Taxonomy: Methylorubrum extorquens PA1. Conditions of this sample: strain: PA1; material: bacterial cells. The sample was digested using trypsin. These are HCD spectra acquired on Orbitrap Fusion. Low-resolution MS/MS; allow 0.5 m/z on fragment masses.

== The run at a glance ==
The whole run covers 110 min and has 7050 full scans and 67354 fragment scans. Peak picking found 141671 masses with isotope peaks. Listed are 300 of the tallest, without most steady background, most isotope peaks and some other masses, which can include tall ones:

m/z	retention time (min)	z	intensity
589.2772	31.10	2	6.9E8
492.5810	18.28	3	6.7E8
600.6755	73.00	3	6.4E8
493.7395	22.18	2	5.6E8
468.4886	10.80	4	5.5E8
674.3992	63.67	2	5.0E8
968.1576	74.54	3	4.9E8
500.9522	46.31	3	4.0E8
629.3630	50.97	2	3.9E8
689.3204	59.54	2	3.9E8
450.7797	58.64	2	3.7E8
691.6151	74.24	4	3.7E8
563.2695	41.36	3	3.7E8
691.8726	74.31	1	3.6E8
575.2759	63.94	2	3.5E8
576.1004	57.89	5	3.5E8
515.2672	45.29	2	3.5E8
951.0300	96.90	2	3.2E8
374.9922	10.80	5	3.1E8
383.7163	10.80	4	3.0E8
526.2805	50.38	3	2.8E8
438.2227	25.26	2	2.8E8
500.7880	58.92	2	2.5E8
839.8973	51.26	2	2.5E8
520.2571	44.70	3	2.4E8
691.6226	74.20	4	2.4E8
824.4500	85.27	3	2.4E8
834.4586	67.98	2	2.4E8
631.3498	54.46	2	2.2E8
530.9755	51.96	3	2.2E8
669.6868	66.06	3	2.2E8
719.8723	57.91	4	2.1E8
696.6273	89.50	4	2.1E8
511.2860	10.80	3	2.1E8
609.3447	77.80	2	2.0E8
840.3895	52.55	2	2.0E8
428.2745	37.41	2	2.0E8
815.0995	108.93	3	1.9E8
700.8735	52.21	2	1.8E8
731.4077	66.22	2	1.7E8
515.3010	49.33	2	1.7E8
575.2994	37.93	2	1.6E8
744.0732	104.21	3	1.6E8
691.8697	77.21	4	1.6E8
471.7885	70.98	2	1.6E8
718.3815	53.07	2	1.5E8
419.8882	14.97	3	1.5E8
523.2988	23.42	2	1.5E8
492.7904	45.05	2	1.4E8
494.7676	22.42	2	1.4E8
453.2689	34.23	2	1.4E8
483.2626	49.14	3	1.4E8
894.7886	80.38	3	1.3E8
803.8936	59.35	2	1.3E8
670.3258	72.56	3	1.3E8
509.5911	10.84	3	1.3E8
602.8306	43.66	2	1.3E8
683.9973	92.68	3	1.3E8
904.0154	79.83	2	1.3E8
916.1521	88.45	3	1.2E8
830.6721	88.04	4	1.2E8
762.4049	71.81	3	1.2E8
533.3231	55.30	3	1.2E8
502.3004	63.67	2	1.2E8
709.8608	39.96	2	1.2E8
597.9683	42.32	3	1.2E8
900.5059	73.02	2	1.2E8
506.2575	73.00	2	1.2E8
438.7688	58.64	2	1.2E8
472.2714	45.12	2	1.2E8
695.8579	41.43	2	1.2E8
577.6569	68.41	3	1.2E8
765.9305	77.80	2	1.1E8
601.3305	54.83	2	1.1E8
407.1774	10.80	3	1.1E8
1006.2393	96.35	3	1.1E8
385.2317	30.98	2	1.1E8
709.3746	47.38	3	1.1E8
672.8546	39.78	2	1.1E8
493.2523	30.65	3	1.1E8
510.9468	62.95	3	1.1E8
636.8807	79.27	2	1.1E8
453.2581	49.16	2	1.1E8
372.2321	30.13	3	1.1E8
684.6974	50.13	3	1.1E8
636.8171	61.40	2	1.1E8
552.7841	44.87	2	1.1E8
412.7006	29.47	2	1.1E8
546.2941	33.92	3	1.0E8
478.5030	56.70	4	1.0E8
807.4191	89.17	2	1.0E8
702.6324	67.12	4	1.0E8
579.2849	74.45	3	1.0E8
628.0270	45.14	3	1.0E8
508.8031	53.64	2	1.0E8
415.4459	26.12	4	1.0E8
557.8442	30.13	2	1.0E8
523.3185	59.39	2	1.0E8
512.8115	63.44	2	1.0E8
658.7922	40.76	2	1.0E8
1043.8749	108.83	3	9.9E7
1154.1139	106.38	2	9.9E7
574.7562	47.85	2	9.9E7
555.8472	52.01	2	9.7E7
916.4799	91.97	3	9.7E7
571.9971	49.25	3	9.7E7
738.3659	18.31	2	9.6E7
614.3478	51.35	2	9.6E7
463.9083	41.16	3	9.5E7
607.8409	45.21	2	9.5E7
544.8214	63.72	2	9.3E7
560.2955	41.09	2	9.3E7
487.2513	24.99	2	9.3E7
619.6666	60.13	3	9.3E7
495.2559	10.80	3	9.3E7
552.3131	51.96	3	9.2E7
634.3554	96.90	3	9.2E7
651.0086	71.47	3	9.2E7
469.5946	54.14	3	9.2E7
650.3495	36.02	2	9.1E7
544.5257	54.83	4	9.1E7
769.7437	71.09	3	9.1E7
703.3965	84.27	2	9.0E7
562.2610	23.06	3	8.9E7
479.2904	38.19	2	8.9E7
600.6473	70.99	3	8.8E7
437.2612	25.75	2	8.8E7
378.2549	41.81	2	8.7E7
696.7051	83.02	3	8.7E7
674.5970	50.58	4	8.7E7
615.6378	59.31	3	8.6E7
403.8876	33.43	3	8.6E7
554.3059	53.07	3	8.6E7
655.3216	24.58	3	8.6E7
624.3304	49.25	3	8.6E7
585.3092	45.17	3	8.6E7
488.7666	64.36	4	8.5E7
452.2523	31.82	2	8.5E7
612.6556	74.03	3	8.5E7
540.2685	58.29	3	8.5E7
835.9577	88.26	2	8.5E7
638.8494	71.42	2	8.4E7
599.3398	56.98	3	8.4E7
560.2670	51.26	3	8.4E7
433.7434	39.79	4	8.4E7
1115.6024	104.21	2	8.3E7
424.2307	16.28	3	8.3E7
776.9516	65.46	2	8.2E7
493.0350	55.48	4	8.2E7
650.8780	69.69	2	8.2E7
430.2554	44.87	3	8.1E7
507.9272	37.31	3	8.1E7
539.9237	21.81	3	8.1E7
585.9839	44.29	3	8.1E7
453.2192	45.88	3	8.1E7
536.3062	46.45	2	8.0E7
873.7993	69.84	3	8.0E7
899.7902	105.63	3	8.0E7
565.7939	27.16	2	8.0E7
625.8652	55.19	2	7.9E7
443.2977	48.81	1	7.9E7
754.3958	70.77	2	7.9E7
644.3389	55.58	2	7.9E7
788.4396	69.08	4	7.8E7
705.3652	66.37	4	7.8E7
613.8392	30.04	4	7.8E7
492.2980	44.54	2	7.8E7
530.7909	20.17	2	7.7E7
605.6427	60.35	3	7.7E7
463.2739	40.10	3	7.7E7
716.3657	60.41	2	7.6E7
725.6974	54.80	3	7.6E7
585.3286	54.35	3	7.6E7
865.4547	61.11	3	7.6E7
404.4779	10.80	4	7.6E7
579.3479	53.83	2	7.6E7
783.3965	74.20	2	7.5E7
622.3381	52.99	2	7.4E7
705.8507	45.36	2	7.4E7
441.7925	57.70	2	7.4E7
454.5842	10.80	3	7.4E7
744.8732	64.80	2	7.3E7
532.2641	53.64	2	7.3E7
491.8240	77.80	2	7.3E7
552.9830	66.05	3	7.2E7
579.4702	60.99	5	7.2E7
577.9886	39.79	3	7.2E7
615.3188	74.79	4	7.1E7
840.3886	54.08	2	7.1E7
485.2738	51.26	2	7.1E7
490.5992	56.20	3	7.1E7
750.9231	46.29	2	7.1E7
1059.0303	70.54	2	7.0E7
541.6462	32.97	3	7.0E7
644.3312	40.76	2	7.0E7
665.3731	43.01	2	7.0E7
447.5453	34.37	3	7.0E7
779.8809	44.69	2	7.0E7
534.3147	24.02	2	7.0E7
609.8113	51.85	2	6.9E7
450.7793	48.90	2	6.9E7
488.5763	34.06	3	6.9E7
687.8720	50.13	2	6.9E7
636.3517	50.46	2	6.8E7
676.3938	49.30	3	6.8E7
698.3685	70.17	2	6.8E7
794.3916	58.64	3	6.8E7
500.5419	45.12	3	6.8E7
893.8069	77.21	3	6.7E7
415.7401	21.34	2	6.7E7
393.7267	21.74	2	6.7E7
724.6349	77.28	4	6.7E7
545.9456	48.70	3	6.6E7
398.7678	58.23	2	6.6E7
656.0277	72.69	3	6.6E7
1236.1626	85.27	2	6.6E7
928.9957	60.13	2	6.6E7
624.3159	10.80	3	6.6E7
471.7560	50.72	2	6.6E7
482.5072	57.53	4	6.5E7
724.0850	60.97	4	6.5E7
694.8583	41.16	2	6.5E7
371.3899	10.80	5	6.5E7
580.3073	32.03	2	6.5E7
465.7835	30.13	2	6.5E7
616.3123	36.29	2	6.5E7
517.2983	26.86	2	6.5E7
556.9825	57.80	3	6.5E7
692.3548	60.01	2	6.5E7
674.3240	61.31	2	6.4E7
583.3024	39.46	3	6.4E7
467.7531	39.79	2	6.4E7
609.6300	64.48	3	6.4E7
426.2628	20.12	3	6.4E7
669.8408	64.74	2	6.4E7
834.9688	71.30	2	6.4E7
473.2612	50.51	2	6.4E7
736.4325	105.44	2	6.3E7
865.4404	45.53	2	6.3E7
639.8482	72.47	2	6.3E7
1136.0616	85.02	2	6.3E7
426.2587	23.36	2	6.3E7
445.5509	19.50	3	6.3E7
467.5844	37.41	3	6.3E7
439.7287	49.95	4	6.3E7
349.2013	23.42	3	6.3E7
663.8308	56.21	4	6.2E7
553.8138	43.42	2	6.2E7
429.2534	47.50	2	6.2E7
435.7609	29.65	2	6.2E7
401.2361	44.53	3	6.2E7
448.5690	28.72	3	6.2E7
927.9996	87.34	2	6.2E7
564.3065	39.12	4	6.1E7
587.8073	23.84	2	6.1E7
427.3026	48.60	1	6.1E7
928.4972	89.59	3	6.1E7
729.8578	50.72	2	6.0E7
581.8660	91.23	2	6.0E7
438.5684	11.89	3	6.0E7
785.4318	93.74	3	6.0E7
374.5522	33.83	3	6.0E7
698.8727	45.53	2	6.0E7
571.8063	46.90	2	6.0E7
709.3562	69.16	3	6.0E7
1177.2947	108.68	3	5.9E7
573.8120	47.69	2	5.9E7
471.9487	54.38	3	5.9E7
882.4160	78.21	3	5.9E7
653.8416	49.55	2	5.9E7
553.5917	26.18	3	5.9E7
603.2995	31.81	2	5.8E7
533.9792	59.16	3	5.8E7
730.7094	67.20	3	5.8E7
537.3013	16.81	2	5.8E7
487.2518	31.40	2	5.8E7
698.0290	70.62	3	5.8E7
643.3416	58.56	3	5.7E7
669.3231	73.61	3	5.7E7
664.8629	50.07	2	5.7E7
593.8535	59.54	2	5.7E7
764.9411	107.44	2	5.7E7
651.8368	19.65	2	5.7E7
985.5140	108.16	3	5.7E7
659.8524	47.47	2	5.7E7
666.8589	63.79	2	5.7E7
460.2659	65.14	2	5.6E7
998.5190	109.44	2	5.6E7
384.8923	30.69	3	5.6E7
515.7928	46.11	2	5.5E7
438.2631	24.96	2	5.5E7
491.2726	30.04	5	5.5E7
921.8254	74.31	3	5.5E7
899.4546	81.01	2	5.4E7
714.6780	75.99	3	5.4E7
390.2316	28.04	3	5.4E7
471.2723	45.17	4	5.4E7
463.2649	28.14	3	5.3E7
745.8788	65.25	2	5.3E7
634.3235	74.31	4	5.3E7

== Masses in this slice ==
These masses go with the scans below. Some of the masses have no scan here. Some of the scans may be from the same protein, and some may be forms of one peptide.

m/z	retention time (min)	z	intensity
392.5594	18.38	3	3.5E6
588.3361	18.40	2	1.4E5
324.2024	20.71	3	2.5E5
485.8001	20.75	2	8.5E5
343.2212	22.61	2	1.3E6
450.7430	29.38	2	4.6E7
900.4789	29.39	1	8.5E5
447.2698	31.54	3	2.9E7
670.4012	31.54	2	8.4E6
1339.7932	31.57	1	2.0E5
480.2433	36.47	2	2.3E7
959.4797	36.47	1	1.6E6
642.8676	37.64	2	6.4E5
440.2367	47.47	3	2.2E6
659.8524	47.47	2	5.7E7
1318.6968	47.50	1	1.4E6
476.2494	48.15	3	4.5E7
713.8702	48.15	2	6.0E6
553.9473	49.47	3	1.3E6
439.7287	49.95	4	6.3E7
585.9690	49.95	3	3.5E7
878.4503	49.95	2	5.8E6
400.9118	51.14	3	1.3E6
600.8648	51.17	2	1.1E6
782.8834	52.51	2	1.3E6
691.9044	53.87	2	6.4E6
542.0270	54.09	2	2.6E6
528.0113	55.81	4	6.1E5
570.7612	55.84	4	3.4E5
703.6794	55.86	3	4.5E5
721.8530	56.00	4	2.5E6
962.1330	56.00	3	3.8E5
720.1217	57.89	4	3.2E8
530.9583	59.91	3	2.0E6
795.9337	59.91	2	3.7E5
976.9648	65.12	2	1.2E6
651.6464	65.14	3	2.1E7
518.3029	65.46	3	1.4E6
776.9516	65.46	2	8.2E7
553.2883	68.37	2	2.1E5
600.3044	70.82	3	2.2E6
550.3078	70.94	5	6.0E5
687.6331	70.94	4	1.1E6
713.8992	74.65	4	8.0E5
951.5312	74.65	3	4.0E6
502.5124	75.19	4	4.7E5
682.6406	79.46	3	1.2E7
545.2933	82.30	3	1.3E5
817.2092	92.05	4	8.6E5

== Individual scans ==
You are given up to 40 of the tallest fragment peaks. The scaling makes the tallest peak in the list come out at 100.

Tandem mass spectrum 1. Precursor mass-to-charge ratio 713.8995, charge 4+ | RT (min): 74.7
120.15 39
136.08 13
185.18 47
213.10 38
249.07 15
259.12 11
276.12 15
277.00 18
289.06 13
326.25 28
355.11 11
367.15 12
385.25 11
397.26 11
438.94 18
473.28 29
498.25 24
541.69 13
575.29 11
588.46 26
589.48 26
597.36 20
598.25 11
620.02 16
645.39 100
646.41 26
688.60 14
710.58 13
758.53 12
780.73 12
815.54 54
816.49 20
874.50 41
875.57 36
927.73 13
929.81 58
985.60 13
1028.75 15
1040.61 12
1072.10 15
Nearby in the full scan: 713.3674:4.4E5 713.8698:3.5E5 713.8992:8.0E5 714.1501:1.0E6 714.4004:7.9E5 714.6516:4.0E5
Peak identities:
m/z 289.06: y2
m/z 473.28: y4
m/z 588.46: y5
m/z 645.39: y6
m/z 758.53: y7
m/z 815.54: y8
m/z 929.81: y19(2+)
m/z 620.02: y19(3+)
m/z 1028.75: y21(2+)
m/z 1072.10: y22(2+)
m/z 213.10: b2
m/z 326.25: b3
m/z 597.36: b6
m/z 710.58: b7
m/z 385.25: y3-17
m/z 185.18: a2
m/z 397.26: a4
m/z 646.41: y6 iso1
m/z 816.49: y8 iso1
Top hit: LVLVTAISPTPAGEGKTTTTVGLGDALNR
Est. probability: 90%
Source protein: Formate--tetrahydrofolate ligase (fhs, A9VZT0, Methylorubrum extorquens)

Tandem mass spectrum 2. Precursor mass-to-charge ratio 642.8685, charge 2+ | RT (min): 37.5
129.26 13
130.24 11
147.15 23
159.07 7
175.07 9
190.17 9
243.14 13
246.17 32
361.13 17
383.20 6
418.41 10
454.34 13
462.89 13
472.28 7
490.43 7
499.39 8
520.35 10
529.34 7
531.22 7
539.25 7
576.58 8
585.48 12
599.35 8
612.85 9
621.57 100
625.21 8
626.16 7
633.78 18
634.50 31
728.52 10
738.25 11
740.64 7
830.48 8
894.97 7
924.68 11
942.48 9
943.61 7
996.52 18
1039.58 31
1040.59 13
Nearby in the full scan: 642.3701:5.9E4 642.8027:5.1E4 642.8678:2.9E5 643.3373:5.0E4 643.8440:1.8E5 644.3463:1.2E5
Peak identities:
m/z 147.15: y1
m/z 246.17: y2
m/z 361.13: y3
m/z 585.48: y10(2+)
m/z 924.68: b8
m/z 462.89: b8(2+)
m/z 1039.58: b9
m/z 520.35: b9(2+)
m/z 728.52: y7-17
m/z 996.52: y9-17
m/z 576.58: y10-18(2+)
m/z 633.78: parent-18(2+)
m/z 1040.59: b9 iso1
Top hit: DRK[+43.0058]PVTLADVK
Est. probability: 25%
Could also be: [+43.0058]-DRKPVTLADVK (prob. 10%)
Source protein: Formate--tetrahydrofolate ligase (fhs, A9VZT0, Methylorubrum extorquens), if the peptide is right

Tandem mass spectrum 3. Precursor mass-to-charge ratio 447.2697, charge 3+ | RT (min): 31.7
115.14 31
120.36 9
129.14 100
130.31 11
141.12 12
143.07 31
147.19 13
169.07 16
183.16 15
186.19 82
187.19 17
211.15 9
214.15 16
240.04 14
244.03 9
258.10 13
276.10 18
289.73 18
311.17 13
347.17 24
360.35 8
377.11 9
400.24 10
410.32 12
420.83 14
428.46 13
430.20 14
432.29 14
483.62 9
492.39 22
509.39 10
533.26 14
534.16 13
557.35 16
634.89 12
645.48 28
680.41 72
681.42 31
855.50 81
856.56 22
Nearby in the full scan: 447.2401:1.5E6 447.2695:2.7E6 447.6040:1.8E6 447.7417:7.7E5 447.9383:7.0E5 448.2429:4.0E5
Peak identities:
m/z 147.19: y1
m/z 276.10: y2
m/z 347.17: y3
m/z 645.48: y6
m/z 855.50: y8
m/z 428.46: y8(2+)
m/z 492.39: y9(2+)
m/z 400.24: y11(3+)
m/z 634.89: y12(2+)
m/z 143.07: b2
m/z 244.03: b3
m/z 129.14: y1-18
m/z 258.10: y2-18
m/z 115.14: a2
m/z 856.56: y8 iso1
Top hit: AATLKPIAQVAEK
Est. probability: 99%
Source protein: Formate--tetrahydrofolate ligase (fhs, A9VZT0, Methylorubrum extorquens)

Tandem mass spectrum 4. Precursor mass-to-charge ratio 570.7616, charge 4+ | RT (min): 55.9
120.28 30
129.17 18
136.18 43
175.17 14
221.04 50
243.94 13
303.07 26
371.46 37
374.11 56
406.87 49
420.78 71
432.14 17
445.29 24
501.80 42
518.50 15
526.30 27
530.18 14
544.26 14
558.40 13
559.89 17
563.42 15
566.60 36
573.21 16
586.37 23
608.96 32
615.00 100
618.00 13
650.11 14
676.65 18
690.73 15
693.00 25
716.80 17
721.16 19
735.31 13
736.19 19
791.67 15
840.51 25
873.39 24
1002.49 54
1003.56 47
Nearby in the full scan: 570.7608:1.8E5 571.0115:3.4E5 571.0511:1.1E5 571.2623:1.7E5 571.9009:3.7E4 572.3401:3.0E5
Peak identities: no ion series assigned
Top hit: no confident match

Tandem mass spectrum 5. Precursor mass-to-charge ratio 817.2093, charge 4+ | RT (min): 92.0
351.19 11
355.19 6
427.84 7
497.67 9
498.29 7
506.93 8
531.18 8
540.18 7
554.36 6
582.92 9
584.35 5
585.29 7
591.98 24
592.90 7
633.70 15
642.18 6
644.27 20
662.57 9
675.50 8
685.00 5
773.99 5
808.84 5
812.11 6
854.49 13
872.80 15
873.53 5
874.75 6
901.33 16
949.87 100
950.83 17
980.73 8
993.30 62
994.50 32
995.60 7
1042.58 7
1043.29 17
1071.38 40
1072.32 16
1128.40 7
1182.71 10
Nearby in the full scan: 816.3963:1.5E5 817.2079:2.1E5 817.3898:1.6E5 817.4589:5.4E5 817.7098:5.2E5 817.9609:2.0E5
Peak identities:
m/z 872.80: y16(2+)
m/z 901.33: y17(2+)
m/z 949.87: y18(2+)
m/z 633.70: y18(3+)
m/z 993.30: y19(2+)
m/z 1042.58: y20(2+)
m/z 1071.38: y21(2+)
m/z 531.18: b5
m/z 644.27: b6
m/z 854.49: b8
m/z 427.84: b8(2+)
m/z 506.93: b10(2+)
m/z 1182.71: b12
m/z 591.98: b12(2+)
m/z 685.00: b14(2+)
m/z 351.19: y3-18
m/z 662.57: y19(3+) or y6-18
Top hit: RGSDDIPLGTLGVSPGPVLMEAARPVLVVPPR
Est. probability: 90%
Source protein: UspA domain protein (Mchl_1555, B7KSR8, Methylorubrum extorquens)

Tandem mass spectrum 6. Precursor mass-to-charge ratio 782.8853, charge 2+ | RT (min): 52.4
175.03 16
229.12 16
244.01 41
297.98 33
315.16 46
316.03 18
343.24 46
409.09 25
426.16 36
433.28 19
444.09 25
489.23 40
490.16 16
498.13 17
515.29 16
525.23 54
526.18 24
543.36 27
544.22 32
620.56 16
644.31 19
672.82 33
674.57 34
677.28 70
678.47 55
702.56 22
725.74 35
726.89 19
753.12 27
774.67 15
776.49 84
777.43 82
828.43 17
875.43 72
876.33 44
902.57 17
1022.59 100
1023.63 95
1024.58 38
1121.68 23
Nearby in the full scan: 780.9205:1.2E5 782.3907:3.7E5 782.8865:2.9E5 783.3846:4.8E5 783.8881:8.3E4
Peak identities:
m/z 175.03: y1
m/z 489.23: y5
m/z 677.28: y7
m/z 776.49: y8
m/z 875.43: y9
m/z 1022.59: y10
m/z 1121.68: y11
m/z 444.09: b4
m/z 543.36: b5
m/z 229.12: y2-17
m/z 297.98: b3-18
m/z 426.16: b4-18
m/z 525.23: b5-18
m/z 515.29: a5
m/z 774.67: parent-17(2+)
m/z 490.16: y5 iso1
m/z 876.33: y9 iso1
Top hit: EADQVFVVSTGEGAR
Est. probability: 99%
Source protein: UspA domain protein (Mchl_1555, B7KSR8, Methylorubrum extorquens)

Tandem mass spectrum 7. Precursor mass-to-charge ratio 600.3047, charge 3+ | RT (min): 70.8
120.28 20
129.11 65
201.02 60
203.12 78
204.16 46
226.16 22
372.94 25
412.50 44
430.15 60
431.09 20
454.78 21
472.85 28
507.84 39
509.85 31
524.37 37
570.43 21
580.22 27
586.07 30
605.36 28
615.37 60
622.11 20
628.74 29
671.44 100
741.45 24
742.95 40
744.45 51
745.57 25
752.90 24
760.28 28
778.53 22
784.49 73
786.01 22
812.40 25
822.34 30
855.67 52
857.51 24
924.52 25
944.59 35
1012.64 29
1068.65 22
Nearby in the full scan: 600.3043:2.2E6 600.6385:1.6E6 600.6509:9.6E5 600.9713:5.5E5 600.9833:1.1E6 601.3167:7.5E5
Peak identities:
m/z 430.15: y4
m/z 615.37: y6
m/z 744.45: y7
m/z 372.94: y7(2+)
m/z 857.51: y8
m/z 944.59: y9
m/z 472.85: y9(2+)
m/z 822.34: y15(2+)
m/z 524.37: b4
m/z 671.44: b5
m/z 784.49: b6
m/z 855.67: b7
m/z 924.52: b8-18
m/z 129.11: a1 or y1-18
m/z 120.28: imm. F
m/z 431.09: y4 iso1
m/z 745.57: y7 iso1
Top hit: [+43.0058]-IDHDFIASLEGKPEGK
Est. probability: 60%
Source protein: Formate--tetrahydrofolate ligase (fhs, A9VZT0, Methylorubrum extorquens), if the peptide is right

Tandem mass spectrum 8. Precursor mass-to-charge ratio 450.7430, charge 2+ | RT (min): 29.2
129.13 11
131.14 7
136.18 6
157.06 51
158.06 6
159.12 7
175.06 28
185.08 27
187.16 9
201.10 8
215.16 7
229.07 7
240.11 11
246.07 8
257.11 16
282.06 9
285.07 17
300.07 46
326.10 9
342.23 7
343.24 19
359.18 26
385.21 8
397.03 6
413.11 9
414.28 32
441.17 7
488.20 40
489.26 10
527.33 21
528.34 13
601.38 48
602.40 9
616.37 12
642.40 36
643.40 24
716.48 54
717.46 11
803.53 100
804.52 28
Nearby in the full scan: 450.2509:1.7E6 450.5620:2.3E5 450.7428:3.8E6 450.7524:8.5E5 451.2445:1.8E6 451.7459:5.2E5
Peak identities:
m/z 175.06: y1
m/z 246.07: y2
m/z 359.18: y3
m/z 488.20: y4
m/z 601.38: y5
m/z 716.48: y6
m/z 803.53: y7
m/z 185.08: b2
m/z 300.07: b3
m/z 413.11: b4
m/z 229.07: y2-17
m/z 342.23: y3-17
m/z 282.06: b3-18
m/z 157.06: a2
m/z 385.21: a4
m/z 489.26: y4 iso1
m/z 602.40: y5 iso1
m/z 717.46: y6 iso1
m/z 804.52: y7 iso1
Top hit: PSDIEIAR
Est. probability: 99%
Source protein: Formate--tetrahydrofolate ligase (fhs, A9VZT0, Methylorubrum extorquens)

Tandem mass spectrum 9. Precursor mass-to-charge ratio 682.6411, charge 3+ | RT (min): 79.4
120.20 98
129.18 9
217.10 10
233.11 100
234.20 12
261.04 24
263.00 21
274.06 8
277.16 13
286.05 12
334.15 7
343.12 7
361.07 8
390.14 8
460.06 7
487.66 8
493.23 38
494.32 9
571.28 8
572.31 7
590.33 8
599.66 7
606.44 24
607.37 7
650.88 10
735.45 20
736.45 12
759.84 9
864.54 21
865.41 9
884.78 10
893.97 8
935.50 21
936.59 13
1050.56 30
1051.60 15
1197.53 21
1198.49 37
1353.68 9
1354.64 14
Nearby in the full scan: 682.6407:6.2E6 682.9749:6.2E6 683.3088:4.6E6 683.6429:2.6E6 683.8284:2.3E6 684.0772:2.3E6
Peak identities: no ion series assigned
Top hit: no peptide assigned

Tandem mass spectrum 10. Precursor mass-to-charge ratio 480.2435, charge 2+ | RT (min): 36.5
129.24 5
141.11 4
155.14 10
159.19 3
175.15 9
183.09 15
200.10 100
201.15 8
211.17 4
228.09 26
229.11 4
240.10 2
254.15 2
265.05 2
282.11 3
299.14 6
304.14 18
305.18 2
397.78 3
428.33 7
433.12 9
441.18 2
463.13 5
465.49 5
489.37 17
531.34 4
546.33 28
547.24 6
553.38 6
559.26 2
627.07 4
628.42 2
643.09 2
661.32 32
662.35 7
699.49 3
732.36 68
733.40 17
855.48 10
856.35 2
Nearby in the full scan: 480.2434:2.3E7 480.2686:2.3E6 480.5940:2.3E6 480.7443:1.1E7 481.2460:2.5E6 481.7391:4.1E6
Peak identities:
m/z 175.15: y1
m/z 304.14: y2
m/z 433.12: y3
m/z 546.33: y4
m/z 661.32: y5
m/z 732.36: y6
m/z 228.09: b2
m/z 299.14: b3
m/z 211.17: b2-17
m/z 282.11: b3-17
m/z 200.10: a2
m/z 628.42: a6
m/z 547.24: y4 iso1
m/z 662.35: y5 iso1
m/z 733.40: y6 iso1
Top hit: NLADLEER
Est. probability: 99%
Source protein: Formate--tetrahydrofolate ligase (fhs, A9VZT0, Methylorubrum extorquens)

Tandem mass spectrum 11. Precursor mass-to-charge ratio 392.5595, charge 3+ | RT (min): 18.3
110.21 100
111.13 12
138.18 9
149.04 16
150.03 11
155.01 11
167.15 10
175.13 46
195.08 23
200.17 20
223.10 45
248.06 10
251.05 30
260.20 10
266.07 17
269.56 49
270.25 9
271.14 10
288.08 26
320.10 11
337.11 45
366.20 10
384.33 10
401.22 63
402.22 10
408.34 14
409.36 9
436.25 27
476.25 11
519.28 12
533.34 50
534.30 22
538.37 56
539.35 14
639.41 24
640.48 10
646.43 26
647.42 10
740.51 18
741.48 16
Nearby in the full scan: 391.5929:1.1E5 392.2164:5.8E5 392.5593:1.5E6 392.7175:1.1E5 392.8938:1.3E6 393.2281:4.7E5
Peak identities:
m/z 175.13: y1
m/z 288.08: y2
m/z 401.22: y3
m/z 538.37: y4
m/z 639.41: y5
m/z 740.51: y6
m/z 195.08: b2
m/z 266.07: b3
m/z 337.11: b4
m/z 436.25: b5
m/z 271.14: y2-17
m/z 519.28: b6-18
m/z 260.20: b6-18(2+)
m/z 167.15: a2
m/z 269.56: b6(2+) or y4(2+)
m/z 110.21: imm. H
m/z 402.22: y3 iso1
m/z 539.35: y4 iso1
m/z 640.48: y5 iso1
Top hit: HGAAVTTHLLR
Est. probability: 99%
Source protein: UspA domain protein (Mchl_1555, B7KSR8, Methylorubrum extorquens)

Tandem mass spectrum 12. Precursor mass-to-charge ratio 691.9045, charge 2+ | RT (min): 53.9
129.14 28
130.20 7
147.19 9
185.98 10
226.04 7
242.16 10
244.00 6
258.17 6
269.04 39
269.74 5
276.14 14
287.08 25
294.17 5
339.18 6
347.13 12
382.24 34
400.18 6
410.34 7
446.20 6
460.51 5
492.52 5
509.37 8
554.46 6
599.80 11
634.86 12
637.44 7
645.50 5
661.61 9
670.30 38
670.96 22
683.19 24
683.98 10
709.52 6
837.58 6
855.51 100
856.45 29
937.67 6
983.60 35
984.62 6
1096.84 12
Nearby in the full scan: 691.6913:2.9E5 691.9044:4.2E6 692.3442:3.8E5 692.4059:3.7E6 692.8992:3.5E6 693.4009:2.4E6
Against scan 3, the neutral mass is about 43.01 Da heavier. The peaks in common include that scan's y1, y2, y3, y6, y8, y9(2+) and y12(2+). Moved by the same mass: that scan's b2 to 185.98, b3 to 287.08.
Peak identities:
m/z 147.19: y1
m/z 276.14: y2
m/z 347.13: y3
m/z 446.20: y4
m/z 645.50: y6
m/z 855.51: y8
m/z 983.60: y9
m/z 492.52: y9(2+)
m/z 1096.84: y10
m/z 599.80: y11(2+)
m/z 634.86: y12(2+)
m/z 185.98: b2
m/z 287.08: b3
m/z 400.18: b4
m/z 937.67: b9
m/z 554.46: b11(2+)
m/z 129.14: y1-18
m/z 258.17: y2-18
m/z 837.58: y8-18
m/z 269.04: b3-18
m/z 382.24: b4-18
m/z 683.19: parent-18(2+)
m/z 856.45: y8 iso1
m/z 984.62: y9 iso1
Top hit: [+43.0058]-AATLKPIAQVAEK
Est. probability: 90%
Source protein: Formate--tetrahydrofolate ligase (fhs, A9VZT0, Methylorubrum extorquens)

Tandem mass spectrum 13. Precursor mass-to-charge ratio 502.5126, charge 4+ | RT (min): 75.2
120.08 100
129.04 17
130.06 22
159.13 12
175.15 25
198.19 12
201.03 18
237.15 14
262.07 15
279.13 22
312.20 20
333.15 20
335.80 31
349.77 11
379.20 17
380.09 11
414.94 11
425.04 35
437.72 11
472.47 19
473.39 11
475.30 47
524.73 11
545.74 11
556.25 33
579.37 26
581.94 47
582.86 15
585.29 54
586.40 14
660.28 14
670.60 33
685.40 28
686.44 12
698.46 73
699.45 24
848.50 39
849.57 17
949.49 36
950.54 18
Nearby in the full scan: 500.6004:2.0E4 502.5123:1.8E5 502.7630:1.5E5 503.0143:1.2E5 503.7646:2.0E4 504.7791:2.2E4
Peak identities:
m/z 175.15: y1
m/z 312.20: y2
m/z 556.25: y4
m/z 685.40: y5
m/z 949.49: y7
m/z 524.73: y8(2+)
m/z 581.94: y10(2+)
m/z 585.29: b4
m/z 698.46: b5
m/z 349.77: b5(2+)
m/z 475.30: y7(2+) or y12(3+)
m/z 848.50: y6 or b14(2+)
m/z 120.08: imm. F
m/z 159.13: imm. W
m/z 586.40: b4 iso1
m/z 686.44: y5 iso1
m/z 699.45: b5 iso1
m/z 950.54: y7 iso1
Top hit: LREWLFGGVTYEMLHR
Est. probability: 99%
Source protein: UspA domain protein (Mchl_1555, B7KSR8, Methylorubrum extorquens)

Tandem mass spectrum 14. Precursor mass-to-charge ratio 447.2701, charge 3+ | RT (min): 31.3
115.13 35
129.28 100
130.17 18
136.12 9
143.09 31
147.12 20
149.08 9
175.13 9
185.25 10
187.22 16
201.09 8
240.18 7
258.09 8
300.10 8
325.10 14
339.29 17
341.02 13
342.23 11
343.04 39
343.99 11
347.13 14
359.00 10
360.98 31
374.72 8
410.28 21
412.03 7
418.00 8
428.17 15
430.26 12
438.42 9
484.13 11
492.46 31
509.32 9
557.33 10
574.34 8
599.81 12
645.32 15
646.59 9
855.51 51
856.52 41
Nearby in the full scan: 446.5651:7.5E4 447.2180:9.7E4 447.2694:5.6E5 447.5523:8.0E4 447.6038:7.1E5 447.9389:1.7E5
The same precursor as scan 3 and at about the same time. Recurring here: scan 3's b2, y1, y3, y6, y8 and y9(2+).
Peak identities:
m/z 147.12: y1
m/z 347.13: y3
m/z 574.34: y5
m/z 645.32: y6
m/z 855.51: y8
m/z 492.46: y9(2+)
m/z 599.81: y11(2+)
m/z 143.09: b2
m/z 258.09: y2-18
m/z 557.33: y5-17
m/z 374.72: b8-18(2+)
m/z 115.13: a2
m/z 339.29: b7-18(2+) or b4-18
m/z 428.17: y8(2+) or y4-18
Top hit: AATLKPIAQVAEK
Est. probability: 99%
Source protein: Formate--tetrahydrofolate ligase (fhs, A9VZT0, Methylorubrum extorquens)

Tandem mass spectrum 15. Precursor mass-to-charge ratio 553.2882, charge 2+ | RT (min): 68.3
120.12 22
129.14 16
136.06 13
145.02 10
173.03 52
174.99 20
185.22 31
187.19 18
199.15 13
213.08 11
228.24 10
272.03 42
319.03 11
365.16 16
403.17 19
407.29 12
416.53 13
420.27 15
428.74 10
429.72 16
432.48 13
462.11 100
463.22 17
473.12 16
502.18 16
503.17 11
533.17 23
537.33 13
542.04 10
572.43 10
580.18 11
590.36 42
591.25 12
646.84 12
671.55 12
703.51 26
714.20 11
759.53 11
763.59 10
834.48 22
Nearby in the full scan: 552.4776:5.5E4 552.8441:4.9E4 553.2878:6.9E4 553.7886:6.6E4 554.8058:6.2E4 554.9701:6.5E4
Peak identities: no ion series assigned
Top hit: no peptide assigned

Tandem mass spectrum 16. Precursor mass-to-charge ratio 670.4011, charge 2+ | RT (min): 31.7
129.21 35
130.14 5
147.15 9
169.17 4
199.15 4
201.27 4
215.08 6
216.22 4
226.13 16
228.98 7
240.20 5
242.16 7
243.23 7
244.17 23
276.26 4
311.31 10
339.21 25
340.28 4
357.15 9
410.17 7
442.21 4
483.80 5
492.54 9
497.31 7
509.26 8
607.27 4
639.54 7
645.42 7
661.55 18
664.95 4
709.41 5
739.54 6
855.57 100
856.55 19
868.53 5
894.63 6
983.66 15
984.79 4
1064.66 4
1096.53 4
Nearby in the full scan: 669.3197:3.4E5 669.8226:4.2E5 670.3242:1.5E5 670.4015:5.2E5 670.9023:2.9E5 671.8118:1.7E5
The same neutral mass as scan 3, at another charge and at about the same time. Recurring here: scan 3's b3, y1, y2, y6, y8 and y9(2+).
Peak identities:
m/z 147.15: y1
m/z 276.26: y2
m/z 645.42: y6
m/z 855.57: y8
m/z 983.66: y9
m/z 492.54: y9(2+)
m/z 244.17: b3
m/z 357.15: b4
m/z 894.63: b9
m/z 1064.66: b11
m/z 129.21: y1-18
m/z 226.13: b3-18
m/z 339.21: b4-18
m/z 661.55: parent-18(2+)
m/z 856.55: y8 iso1
m/z 984.79: y9 iso1
Top hit: AATLKPIAQVAEK
Est. probability: 99%
Source protein: Formate--tetrahydrofolate ligase (fhs, A9VZT0, Methylorubrum extorquens)

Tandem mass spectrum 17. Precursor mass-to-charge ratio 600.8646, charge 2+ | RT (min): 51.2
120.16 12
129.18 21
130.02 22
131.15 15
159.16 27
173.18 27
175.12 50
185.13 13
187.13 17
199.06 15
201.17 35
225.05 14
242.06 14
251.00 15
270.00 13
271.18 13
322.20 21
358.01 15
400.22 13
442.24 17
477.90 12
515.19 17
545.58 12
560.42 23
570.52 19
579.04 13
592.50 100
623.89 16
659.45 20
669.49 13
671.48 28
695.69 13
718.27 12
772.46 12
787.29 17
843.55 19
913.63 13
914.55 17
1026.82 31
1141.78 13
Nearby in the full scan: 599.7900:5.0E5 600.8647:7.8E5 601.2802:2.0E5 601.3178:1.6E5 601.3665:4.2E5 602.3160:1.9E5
Peak identities:
m/z 175.12: y1
m/z 787.29: y7
m/z 669.49: b7
m/z 913.63: b9
m/z 1026.82: b10
m/z 271.18: y2-17
m/z 129.18: a1
m/z 120.16: imm. F
Top hit: RAVSAALPFIR
Est. probability: 90%
Source protein: UspA domain protein (Mchl_1555, B7KSR8, Methylorubrum extorquens)

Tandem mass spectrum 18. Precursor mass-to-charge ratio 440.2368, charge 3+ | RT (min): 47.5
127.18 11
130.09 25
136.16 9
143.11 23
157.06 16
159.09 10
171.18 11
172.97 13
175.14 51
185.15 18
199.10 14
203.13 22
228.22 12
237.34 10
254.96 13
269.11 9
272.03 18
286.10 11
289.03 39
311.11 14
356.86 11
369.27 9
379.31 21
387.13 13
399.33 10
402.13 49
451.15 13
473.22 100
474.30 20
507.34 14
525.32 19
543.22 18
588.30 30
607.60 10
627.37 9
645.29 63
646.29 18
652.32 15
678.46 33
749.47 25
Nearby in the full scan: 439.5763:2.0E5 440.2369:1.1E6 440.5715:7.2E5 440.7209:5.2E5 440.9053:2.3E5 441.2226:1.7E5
Compared with scan 1, the neutral mass is about 1533.88 Da lighter. The peaks in common include that scan's y2, y4, y5 and y6.
Peak identities:
m/z 175.14: y1
m/z 289.03: y2
m/z 402.13: y3
m/z 473.22: y4
m/z 237.34: y4(2+)
m/z 588.30: y5
m/z 645.29: y6
m/z 203.13: b2
m/z 157.06: y1-18
m/z 185.15: b2-18
m/z 286.10: b3-18
m/z 387.13: b4-18
m/z 272.03: y2-17 or b6-18(2+)
m/z 474.30: y4 iso1
m/z 646.29: y6 iso1
Top hit: TTTTVGLGDALNR
Est. probability: 99%
Source protein: Formate--tetrahydrofolate ligase (fhs, A9VZT0, Methylorubrum extorquens)

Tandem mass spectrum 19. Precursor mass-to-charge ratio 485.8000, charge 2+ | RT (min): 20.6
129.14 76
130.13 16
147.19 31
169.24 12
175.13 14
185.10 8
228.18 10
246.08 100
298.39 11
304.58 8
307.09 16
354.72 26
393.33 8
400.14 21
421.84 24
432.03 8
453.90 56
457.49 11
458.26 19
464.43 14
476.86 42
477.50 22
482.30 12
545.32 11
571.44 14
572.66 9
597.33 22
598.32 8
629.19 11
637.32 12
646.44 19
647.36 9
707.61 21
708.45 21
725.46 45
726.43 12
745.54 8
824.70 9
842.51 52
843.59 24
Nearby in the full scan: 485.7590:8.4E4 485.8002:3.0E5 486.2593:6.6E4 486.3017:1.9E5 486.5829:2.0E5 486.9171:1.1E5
Peak identities:
m/z 147.19: y1
m/z 246.08: y2
m/z 545.32: y5
m/z 646.44: y6
m/z 745.54: y7
m/z 842.51: y8
m/z 421.84: y8(2+)
m/z 725.46: b7
m/z 129.14: y1-18
m/z 228.18: y2-18
m/z 476.86: parent-18(2+)
m/z 647.36: y6 iso1
m/z 726.43: b7 iso1
m/z 843.59: y8 iso1
Top hit: KPVTLADVK
Est. probability: 99%
Source protein: Formate--tetrahydrofolate ligase (fhs, A9VZT0, Methylorubrum extorquens)

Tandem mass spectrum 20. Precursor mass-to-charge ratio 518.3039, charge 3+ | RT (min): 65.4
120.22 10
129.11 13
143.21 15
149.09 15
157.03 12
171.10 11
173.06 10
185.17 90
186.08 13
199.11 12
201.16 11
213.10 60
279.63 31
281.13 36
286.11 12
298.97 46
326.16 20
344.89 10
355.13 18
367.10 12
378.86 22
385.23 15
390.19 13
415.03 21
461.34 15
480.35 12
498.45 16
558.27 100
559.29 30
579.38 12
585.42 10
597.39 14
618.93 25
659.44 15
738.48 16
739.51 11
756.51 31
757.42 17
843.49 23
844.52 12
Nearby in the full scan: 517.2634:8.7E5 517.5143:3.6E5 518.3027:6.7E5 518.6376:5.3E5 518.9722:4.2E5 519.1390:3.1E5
Compared with scan 1, this peptide measures about 1299.68 Da lighter. The peaks in common include that scan's b2, b3 and b6. Moved by the same mass, divided by the ion's charge: that scan's y19(2+) to 279.63 (y6(2+) here), y21(2+) to 378.86 (y8(2+) here).
Peak identities:
m/z 390.19: y4
m/z 461.34: y5
m/z 558.27: y6
m/z 279.63: y6(2+)
m/z 659.44: y7
m/z 756.51: y8
m/z 378.86: y8(2+)
m/z 843.49: y9
m/z 213.10: b2
m/z 326.16: b3
m/z 597.39: b6
m/z 129.11: y1-18
m/z 579.38: b6-18
m/z 185.17: a2
m/z 498.45: b10(2+) or a5
m/z 559.29: y6 iso1
m/z 757.42: y8 iso1
m/z 844.52: y9 iso1
Top hit: LVLVTAISPTPAGEGK
Est. probability: 99%
Source protein: Formate--tetrahydrofolate ligase (fhs, A9VZT0, Methylorubrum extorquens)

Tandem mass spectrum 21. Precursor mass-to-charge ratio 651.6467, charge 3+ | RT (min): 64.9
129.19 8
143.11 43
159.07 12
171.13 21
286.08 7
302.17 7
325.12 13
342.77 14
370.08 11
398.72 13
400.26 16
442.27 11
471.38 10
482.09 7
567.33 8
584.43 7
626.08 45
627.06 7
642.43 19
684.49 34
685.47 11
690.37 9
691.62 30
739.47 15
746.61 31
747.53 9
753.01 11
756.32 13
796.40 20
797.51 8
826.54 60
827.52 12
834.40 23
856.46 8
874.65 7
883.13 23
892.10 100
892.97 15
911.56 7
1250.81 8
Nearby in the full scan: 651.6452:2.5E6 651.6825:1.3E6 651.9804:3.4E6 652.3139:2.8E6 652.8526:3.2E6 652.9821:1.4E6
Peak identities:
m/z 482.09: y4
m/z 642.43: y5
m/z 739.47: y6
m/z 796.40: y7
m/z 398.72: y7(2+)
m/z 746.61: y13(2+)
m/z 826.54: y14(2+)
m/z 892.10: y15(2+)
m/z 171.13: b2
m/z 302.17: b3
m/z 129.19: y1-18
m/z 883.13: y15-18(2+)
m/z 143.11: a2
m/z 797.51: y7 iso1
Top hit: AVMC[+57.0215]LREPSLGPC[+57.0215]FGMK
Est. probability: 90%
Source protein: Formate--tetrahydrofolate ligase (fhs, A9VZT0, Methylorubrum extorquens)

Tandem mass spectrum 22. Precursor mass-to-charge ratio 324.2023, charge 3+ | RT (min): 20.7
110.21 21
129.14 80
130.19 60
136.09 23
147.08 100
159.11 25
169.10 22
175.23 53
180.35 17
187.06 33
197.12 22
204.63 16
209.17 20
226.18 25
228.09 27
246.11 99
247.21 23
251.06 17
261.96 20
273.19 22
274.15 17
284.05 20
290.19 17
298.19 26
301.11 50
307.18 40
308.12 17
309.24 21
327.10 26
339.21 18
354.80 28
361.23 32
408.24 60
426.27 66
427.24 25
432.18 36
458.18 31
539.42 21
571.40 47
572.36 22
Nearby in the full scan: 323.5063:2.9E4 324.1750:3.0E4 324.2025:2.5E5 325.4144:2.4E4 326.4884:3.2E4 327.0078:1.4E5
Peak identities:
m/z 147.08: y1
m/z 246.11: y2
m/z 361.23: y3
m/z 432.18: y4
m/z 273.19: y5(2+)
m/z 226.18: b2
m/z 426.27: b4
m/z 539.42: b5
m/z 129.14: y1-18
m/z 307.18: b3-18
m/z 204.63: b4-18(2+)
m/z 427.24: b4 iso1
Top hit: KPVTLADVK
Est. probability: 99%
Source protein: Formate--tetrahydrofolate ligase (fhs, A9VZT0, Methylorubrum extorquens)

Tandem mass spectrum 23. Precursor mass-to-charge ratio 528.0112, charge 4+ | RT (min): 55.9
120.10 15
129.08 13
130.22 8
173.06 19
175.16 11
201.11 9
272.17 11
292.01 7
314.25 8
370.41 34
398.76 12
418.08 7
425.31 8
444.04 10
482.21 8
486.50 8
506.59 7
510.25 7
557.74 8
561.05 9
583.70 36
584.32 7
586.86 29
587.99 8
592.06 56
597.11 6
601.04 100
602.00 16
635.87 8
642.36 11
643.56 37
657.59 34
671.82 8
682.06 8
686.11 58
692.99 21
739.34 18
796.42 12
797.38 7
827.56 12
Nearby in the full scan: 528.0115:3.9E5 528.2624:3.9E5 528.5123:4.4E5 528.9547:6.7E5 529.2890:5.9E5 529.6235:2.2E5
Relative to scan 21, this peptide measures about 156.10 Da heavier. The peaks in common include scan 21's y4, y5, y6, y7 and y7(2+).
Peak identities:
m/z 482.21: y4
m/z 642.36: y5
m/z 739.34: y6
m/z 370.41: y6(2+)
m/z 796.42: y7
m/z 398.76: y7(2+)
m/z 557.74: b9(2+)
m/z 601.04: b10(2+)
m/z 657.59: b11(2+)
m/z 686.11: b12(2+)
m/z 592.06: b10-18(2+)
m/z 129.08: a1 or y1-18
m/z 120.10: imm. F
m/z 797.38: y7 iso1
Top hit: RAVMC[+57.0215]LREPSLGPC[+57.0215]FGMK
Est. probability: 90%
Source protein: Formate--tetrahydrofolate ligase (fhs, A9VZT0, Methylorubrum extorquens)

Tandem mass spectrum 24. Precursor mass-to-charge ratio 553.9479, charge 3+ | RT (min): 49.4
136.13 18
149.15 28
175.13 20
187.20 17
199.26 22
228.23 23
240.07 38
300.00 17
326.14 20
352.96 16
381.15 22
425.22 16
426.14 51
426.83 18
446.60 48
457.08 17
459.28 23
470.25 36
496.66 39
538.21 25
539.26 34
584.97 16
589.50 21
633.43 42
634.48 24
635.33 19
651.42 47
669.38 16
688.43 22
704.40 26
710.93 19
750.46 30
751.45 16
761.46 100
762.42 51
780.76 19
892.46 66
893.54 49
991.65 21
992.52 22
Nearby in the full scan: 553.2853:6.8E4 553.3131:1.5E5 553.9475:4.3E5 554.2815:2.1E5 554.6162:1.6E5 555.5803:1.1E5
Peak identities:
m/z 175.13: y1
m/z 470.25: y4
m/z 633.43: y5
m/z 704.40: y6
m/z 352.96: y6(2+)
m/z 761.46: y7
m/z 381.15: y7(2+)
m/z 892.46: y8
m/z 446.60: y8(2+)
m/z 991.65: y9
m/z 496.66: y9(2+)
m/z 669.38: b6
m/z 425.22: b4-18
m/z 651.42: b6-18
m/z 750.46: b7-18
m/z 136.13: imm. Y
m/z 751.45: b7-18 iso1
m/z 762.42: y7 iso1
Top hit: QQADLIVMGAYGHTR
Est. probability: 99%
Source protein: UspA domain protein (Mchl_1555, B7KSR8, Methylorubrum extorquens)

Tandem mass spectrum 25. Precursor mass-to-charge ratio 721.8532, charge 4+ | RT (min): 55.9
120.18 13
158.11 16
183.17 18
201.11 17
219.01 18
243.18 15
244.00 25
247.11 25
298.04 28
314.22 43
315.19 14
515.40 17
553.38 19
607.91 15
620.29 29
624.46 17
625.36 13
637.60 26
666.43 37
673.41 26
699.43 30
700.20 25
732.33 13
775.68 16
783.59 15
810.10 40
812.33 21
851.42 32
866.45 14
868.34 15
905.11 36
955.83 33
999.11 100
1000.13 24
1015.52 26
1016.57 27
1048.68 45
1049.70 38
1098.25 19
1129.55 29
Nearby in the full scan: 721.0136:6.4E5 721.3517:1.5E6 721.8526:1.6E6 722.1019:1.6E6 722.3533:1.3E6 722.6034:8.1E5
Peak identities:
m/z 553.38: y5
m/z 624.46: y6
m/z 783.59: y15(2+)
m/z 812.33: y16(2+)
m/z 905.11: y18(2+)
m/z 955.83: y19(2+)
m/z 637.60: y19(3+)
m/z 999.11: y20(2+)
m/z 666.43: y20(3+)
m/z 1048.68: y21(2+)
m/z 699.43: y21(3+)
m/z 1098.25: y22(2+)
m/z 201.11: b2
m/z 158.11: y1-17
m/z 183.17: b2-18
m/z 298.04: b3-18
m/z 673.41: b6-17
m/z 120.18: imm. F
Top hit: EADQVFVVSTGEGARNEGAEDVAGHLAR
Est. probability: 90%
Source protein: UspA domain protein (Mchl_1555, B7KSR8, Methylorubrum extorquens)

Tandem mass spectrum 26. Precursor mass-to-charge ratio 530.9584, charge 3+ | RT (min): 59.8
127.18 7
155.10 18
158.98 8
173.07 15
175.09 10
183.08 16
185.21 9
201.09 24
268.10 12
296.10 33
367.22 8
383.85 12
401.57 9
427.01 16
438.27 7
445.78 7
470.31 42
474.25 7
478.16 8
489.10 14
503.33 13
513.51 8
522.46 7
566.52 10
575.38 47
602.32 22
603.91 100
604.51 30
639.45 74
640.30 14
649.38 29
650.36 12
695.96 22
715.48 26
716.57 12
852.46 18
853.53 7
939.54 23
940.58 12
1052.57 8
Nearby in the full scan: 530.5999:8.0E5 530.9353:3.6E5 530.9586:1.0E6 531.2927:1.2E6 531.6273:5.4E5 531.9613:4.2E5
Peak identities:
m/z 175.09: y1
m/z 503.33: y4
m/z 602.32: y5
m/z 715.48: y6
m/z 852.46: y7
m/z 427.01: y7(2+)
m/z 939.54: y8
m/z 470.31: y8(2+)
m/z 1052.57: y9
m/z 575.38: y10(2+)
m/z 383.85: y10(3+)
m/z 603.91: y11(2+)
m/z 639.45: y12(2+)
m/z 695.96: y13(2+)
m/z 201.09: b2
m/z 566.52: y10-18(2+)
m/z 183.08: b2-18
m/z 296.10: b3-18
m/z 367.22: b4-18
m/z 173.07: a2
m/z 716.57: y6 iso1
m/z 853.53: y7 iso1
m/z 940.58: y8 iso1
Top hit: EALAGPISHLVEQAR
Est. probability: 99%
Source protein: UspA domain protein (Mchl_1555, B7KSR8, Methylorubrum extorquens)

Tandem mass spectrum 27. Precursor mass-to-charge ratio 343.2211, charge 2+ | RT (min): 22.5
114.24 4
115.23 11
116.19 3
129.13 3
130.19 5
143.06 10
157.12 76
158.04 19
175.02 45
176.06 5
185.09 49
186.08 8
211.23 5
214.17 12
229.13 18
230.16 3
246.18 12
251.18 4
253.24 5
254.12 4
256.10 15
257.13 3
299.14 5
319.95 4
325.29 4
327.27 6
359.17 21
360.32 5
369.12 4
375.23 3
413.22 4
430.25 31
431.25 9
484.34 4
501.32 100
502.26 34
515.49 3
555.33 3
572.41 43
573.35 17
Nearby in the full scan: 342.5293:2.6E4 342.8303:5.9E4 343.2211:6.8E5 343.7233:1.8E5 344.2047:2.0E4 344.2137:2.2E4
Peak identities:
m/z 175.02: y1
m/z 246.18: y2
m/z 359.17: y3
m/z 430.25: y4
m/z 501.32: y5
m/z 251.18: y5(2+)
m/z 572.41: y6
m/z 185.09: b2
m/z 256.10: b3
m/z 327.27: b4
m/z 229.13: y2-17
m/z 413.22: y4-17
m/z 484.34: y5-17
m/z 555.33: y6-17
m/z 157.12: a2
m/z 299.14: a4
m/z 360.32: y3 iso1
m/z 431.25: y4 iso1
m/z 502.26: y5 iso1
m/z 573.35: y6 iso1
Top hit: LAAALAR
Est. probability: 60%
Could also be: LAAAIAR (prob. 30%); IAAALAR (prob. 5%)
Source protein: UspA domain protein (Mchl_1555, B7KSR8, Methylorubrum extorquens)

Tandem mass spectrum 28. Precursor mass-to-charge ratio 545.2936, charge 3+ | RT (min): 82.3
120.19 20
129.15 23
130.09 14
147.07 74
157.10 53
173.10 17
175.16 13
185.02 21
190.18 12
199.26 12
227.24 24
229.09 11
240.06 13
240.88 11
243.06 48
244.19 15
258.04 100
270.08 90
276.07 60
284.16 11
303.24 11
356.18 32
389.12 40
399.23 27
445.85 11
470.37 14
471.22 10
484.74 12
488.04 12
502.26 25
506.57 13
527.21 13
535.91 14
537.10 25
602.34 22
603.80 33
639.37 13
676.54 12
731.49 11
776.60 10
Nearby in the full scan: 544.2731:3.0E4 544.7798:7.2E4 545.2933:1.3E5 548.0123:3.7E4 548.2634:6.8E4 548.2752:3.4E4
Against scan 26, this peptide measures about 43.01 Da heavier. Shared peaks include scan 26's y1, y5, y8(2+), y11(2+) and y12(2+).
Peak identities:
m/z 175.16: y1
m/z 602.34: y5
m/z 470.37: y8(2+)
m/z 527.21: y9(2+)
m/z 603.80: y11(2+)
m/z 639.37: y12(2+)
m/z 731.49: y14(2+)
m/z 173.10: b1
m/z 157.10: y1-18
m/z 229.09: y2-17
m/z 356.18: y3-18
Top hit: [+43.0058]-EALAGPISHLVEQAR
Est. probability: 90%
Source protein: UspA domain protein (Mchl_1555, B7KSR8, Methylorubrum extorquens)

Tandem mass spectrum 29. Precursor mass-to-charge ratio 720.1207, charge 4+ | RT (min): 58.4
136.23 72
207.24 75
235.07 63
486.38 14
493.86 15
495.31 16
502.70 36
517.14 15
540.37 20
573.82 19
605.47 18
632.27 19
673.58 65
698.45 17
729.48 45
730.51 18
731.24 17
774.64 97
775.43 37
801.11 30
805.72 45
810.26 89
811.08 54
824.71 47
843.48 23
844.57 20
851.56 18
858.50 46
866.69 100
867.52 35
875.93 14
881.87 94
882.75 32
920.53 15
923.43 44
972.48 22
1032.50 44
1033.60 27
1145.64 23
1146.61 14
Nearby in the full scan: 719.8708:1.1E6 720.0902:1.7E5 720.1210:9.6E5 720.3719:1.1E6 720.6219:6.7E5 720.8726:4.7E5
Peak identities: no ion series assigned
Top hit: unassigned

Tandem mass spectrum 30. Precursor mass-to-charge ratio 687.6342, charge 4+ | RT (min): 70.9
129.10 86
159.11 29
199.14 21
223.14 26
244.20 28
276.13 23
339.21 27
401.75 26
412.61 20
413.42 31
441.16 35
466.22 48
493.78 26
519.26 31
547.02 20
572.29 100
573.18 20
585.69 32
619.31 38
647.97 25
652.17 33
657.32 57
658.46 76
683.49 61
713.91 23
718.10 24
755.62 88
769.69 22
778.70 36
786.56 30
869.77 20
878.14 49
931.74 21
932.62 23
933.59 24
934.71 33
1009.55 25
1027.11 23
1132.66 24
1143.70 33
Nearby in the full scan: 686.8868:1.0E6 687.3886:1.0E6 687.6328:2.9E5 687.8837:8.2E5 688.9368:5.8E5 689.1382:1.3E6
Peak identities:
m/z 401.75: y7(2+)
m/z 466.22: y8(2+)
m/z 1143.70: y10
m/z 572.29: y10(2+)
m/z 657.32: y12(2+)
m/z 713.91: y13(2+)
m/z 519.26: y14(3+)
m/z 878.14: y16(2+)
m/z 585.69: y16(3+)
m/z 1027.11: y19(2+)
m/z 244.20: b3
m/z 718.10: b14(2+)
m/z 1009.55: b20(2+)
m/z 129.10: y1-18
m/z 339.21: b4-18
m/z 683.49: parent-18(4+)
Top hit: AATLKPIAQVAEKLGIPDEALHNYGK
Est. probability: 90%
Source protein: Formate--tetrahydrofolate ligase (fhs, A9VZT0, Methylorubrum extorquens)

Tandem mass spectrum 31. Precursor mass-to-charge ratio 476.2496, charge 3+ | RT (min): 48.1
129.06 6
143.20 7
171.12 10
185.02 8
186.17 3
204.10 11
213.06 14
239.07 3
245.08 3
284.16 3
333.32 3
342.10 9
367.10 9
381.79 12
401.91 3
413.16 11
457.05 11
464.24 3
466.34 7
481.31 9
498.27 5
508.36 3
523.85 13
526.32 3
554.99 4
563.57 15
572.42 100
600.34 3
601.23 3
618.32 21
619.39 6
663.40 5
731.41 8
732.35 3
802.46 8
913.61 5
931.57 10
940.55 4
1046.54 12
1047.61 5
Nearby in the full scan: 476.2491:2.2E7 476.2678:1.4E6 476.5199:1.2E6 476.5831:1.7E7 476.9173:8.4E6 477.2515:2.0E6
Against scan 30, the neutral mass is about 1320.78 Da lighter. Shared peaks include that scan's y7(2+), y8(2+) and y10(2+).
Peak identities:
m/z 204.10: y2
m/z 367.10: y3
m/z 481.31: y4
m/z 618.32: y5
m/z 731.41: y6
m/z 802.46: y7
m/z 401.91: y7(2+)
m/z 931.57: y8
m/z 466.34: y8(2+)
m/z 1046.54: y9
m/z 523.85: y9(2+)
m/z 572.42: y10(2+)
m/z 171.12: b2
m/z 284.16: b3
m/z 129.06: y1-18
m/z 464.24: y4-17
m/z 600.34: y5-18
m/z 143.20: a2
m/z 619.39: y5 iso1
m/z 732.35: y6 iso1
m/z 1047.61: y9 iso1
Top hit: LGIPDEALHNYGK
Est. probability: 99%
Source protein: Formate--tetrahydrofolate ligase (fhs, A9VZT0, Methylorubrum extorquens)

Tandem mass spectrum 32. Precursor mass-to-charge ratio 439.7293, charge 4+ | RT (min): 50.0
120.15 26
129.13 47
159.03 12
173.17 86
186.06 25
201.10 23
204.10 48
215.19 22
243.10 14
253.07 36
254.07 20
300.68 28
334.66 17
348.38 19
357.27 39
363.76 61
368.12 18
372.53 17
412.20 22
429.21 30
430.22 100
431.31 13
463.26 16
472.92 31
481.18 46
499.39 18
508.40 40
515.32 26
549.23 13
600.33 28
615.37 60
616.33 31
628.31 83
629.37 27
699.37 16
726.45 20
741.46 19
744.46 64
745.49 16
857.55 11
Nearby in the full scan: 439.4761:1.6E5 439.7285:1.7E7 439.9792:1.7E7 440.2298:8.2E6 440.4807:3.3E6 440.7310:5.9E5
Peak identities:
m/z 204.10: y2
m/z 430.22: y4
m/z 615.37: y6
m/z 744.46: y7
m/z 857.55: y8
m/z 429.21: y8(2+)
m/z 472.92: y9(2+)
m/z 508.40: y10(2+)
m/z 481.18: b4
m/z 628.31: b5
m/z 741.46: b6
m/z 129.13: y1-18
m/z 186.06: y2-18
m/z 412.20: y4-18
m/z 726.45: y7-18
m/z 499.39: y10-18(2+)
m/z 463.26: b4-18
m/z 201.10: a2
m/z 120.15: imm. F
m/z 431.31: y4 iso1
m/z 616.33: y6 iso1
m/z 629.37: b5 iso1
m/z 745.49: y7 iso1
Top hit: IDHDFIASLEGKPEGK
Est. probability: 99%
Source protein: Formate--tetrahydrofolate ligase (fhs, A9VZT0, Methylorubrum extorquens)

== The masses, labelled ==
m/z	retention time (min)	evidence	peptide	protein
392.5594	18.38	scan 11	HGAAVTTHLLR	UspA domain protein (B7KSR8)
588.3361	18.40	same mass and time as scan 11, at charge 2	HGAAVTTHLLR	UspA domain protein (B7KSR8)
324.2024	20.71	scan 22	KPVTLADVK	fhs
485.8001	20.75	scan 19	KPVTLADVK	fhs
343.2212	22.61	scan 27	LAAALAR (I or L uncertain)	UspA domain protein (B7KSR8)
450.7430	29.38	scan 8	PSDIEIAR	fhs
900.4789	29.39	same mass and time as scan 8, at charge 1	PSDIEIAR	fhs
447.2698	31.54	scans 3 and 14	AATLKPIAQVAEK	fhs
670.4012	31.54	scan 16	AATLKPIAQVAEK	fhs
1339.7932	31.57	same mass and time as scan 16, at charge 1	AATLKPIAQVAEK	fhs
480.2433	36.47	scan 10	NLADLEER	fhs
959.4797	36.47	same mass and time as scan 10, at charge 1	NLADLEER	fhs
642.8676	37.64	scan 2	DRK[+43.0058]PVTLADVK (only a guess)	fhs, if the peptide is right
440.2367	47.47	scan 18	TTTTVGLGDALNR	fhs
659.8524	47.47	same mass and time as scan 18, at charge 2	TTTTVGLGDALNR	fhs
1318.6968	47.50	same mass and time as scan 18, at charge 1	TTTTVGLGDALNR	fhs
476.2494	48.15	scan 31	LGIPDEALHNYGK	fhs
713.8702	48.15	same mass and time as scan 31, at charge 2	LGIPDEALHNYGK	fhs
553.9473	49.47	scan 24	QQADLIVMGAYGHTR	UspA domain protein (B7KSR8)
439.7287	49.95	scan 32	IDHDFIASLEGKPEGK	fhs
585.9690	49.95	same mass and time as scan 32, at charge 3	IDHDFIASLEGKPEGK	fhs
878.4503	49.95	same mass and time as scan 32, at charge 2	IDHDFIASLEGKPEGK	fhs
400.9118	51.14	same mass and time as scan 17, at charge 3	RAVSAALPFIR	UspA domain protein (B7KSR8)
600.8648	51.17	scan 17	RAVSAALPFIR	UspA domain protein (B7KSR8)
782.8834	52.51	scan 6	EADQVFVVSTGEGAR	UspA domain protein (B7KSR8)
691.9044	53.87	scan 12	[+43.0058]-AATLKPIAQVAEK	fhs
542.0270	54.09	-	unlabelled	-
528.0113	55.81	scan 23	RAVMC[+57.0215]LREPSLGPC[+57.0215]FGMK	fhs
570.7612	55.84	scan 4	unlabelled	-
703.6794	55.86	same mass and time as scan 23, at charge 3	RAVMC[+57.0215]LREPSLGPC[+57.0215]FGMK	fhs
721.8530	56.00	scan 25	EADQVFVVSTGEGARNEGAEDVAGHLAR	UspA domain protein (B7KSR8)
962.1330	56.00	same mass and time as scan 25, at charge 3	EADQVFVVSTGEGARNEGAEDVAGHLAR	UspA domain protein (B7KSR8)
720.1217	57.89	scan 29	unlabelled	-
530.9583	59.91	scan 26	EALAGPISHLVEQAR	UspA domain protein (B7KSR8)
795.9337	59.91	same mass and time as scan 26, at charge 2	EALAGPISHLVEQAR	UspA domain protein (B7KSR8)
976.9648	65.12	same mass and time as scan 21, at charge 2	AVMC[+57.0215]LREPSLGPC[+57.0215]FGMK	fhs
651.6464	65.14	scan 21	AVMC[+57.0215]LREPSLGPC[+57.0215]FGMK	fhs
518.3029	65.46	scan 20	LVLVTAISPTPAGEGK	fhs
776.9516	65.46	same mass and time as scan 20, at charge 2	LVLVTAISPTPAGEGK	fhs
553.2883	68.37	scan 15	unlabelled	-
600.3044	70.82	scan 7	[+43.0058]-IDHDFIASLEGKPEGK (uncertain)	fhs, if the peptide is right
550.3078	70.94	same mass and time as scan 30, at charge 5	AATLKPIAQVAEKLGIPDEALHNYGK	fhs
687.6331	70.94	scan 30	AATLKPIAQVAEKLGIPDEALHNYGK	fhs
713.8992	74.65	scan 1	LVLVTAISPTPAGEGKTTTTVGLGDALNR	fhs
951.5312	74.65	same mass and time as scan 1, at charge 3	LVLVTAISPTPAGEGKTTTTVGLGDALNR	fhs
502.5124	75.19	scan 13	LREWLFGGVTYEMLHR	UspA domain protein (B7KSR8)
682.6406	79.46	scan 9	unlabelled	-
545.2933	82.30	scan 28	[+43.0058]-EALAGPISHLVEQAR	UspA domain protein (B7KSR8)
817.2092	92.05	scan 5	RGSDDIPLGTLGVSPGPVLMEAARPVLVVPPR	UspA domain protein (B7KSR8)

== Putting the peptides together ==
- Scans 1, 3, 8, 10, 12, 14, 16, 18, 19, 20, 21, 22, 23, 30, 31 and 32: 12 peptides of Formate--tetrahydrofolate ligase (fhs, A9VZT0, Methylorubrum extorquens). These scans cover residues 2-35, 40-84, 88-105, 211-218 and 231-239 of its 557 residues. Scans 2 and 7 may belong here too.
- Scans 5, 6, 11, 13, 17, 24, 25, 26, 27 and 28: 9 peptides of UspA domain protein (Mchl_1555, B7KSR8, Methylorubrum extorquens). These scans cover residues 22-28, 90-104, 114-145, 166-215 and 231-261 of its 270 residues.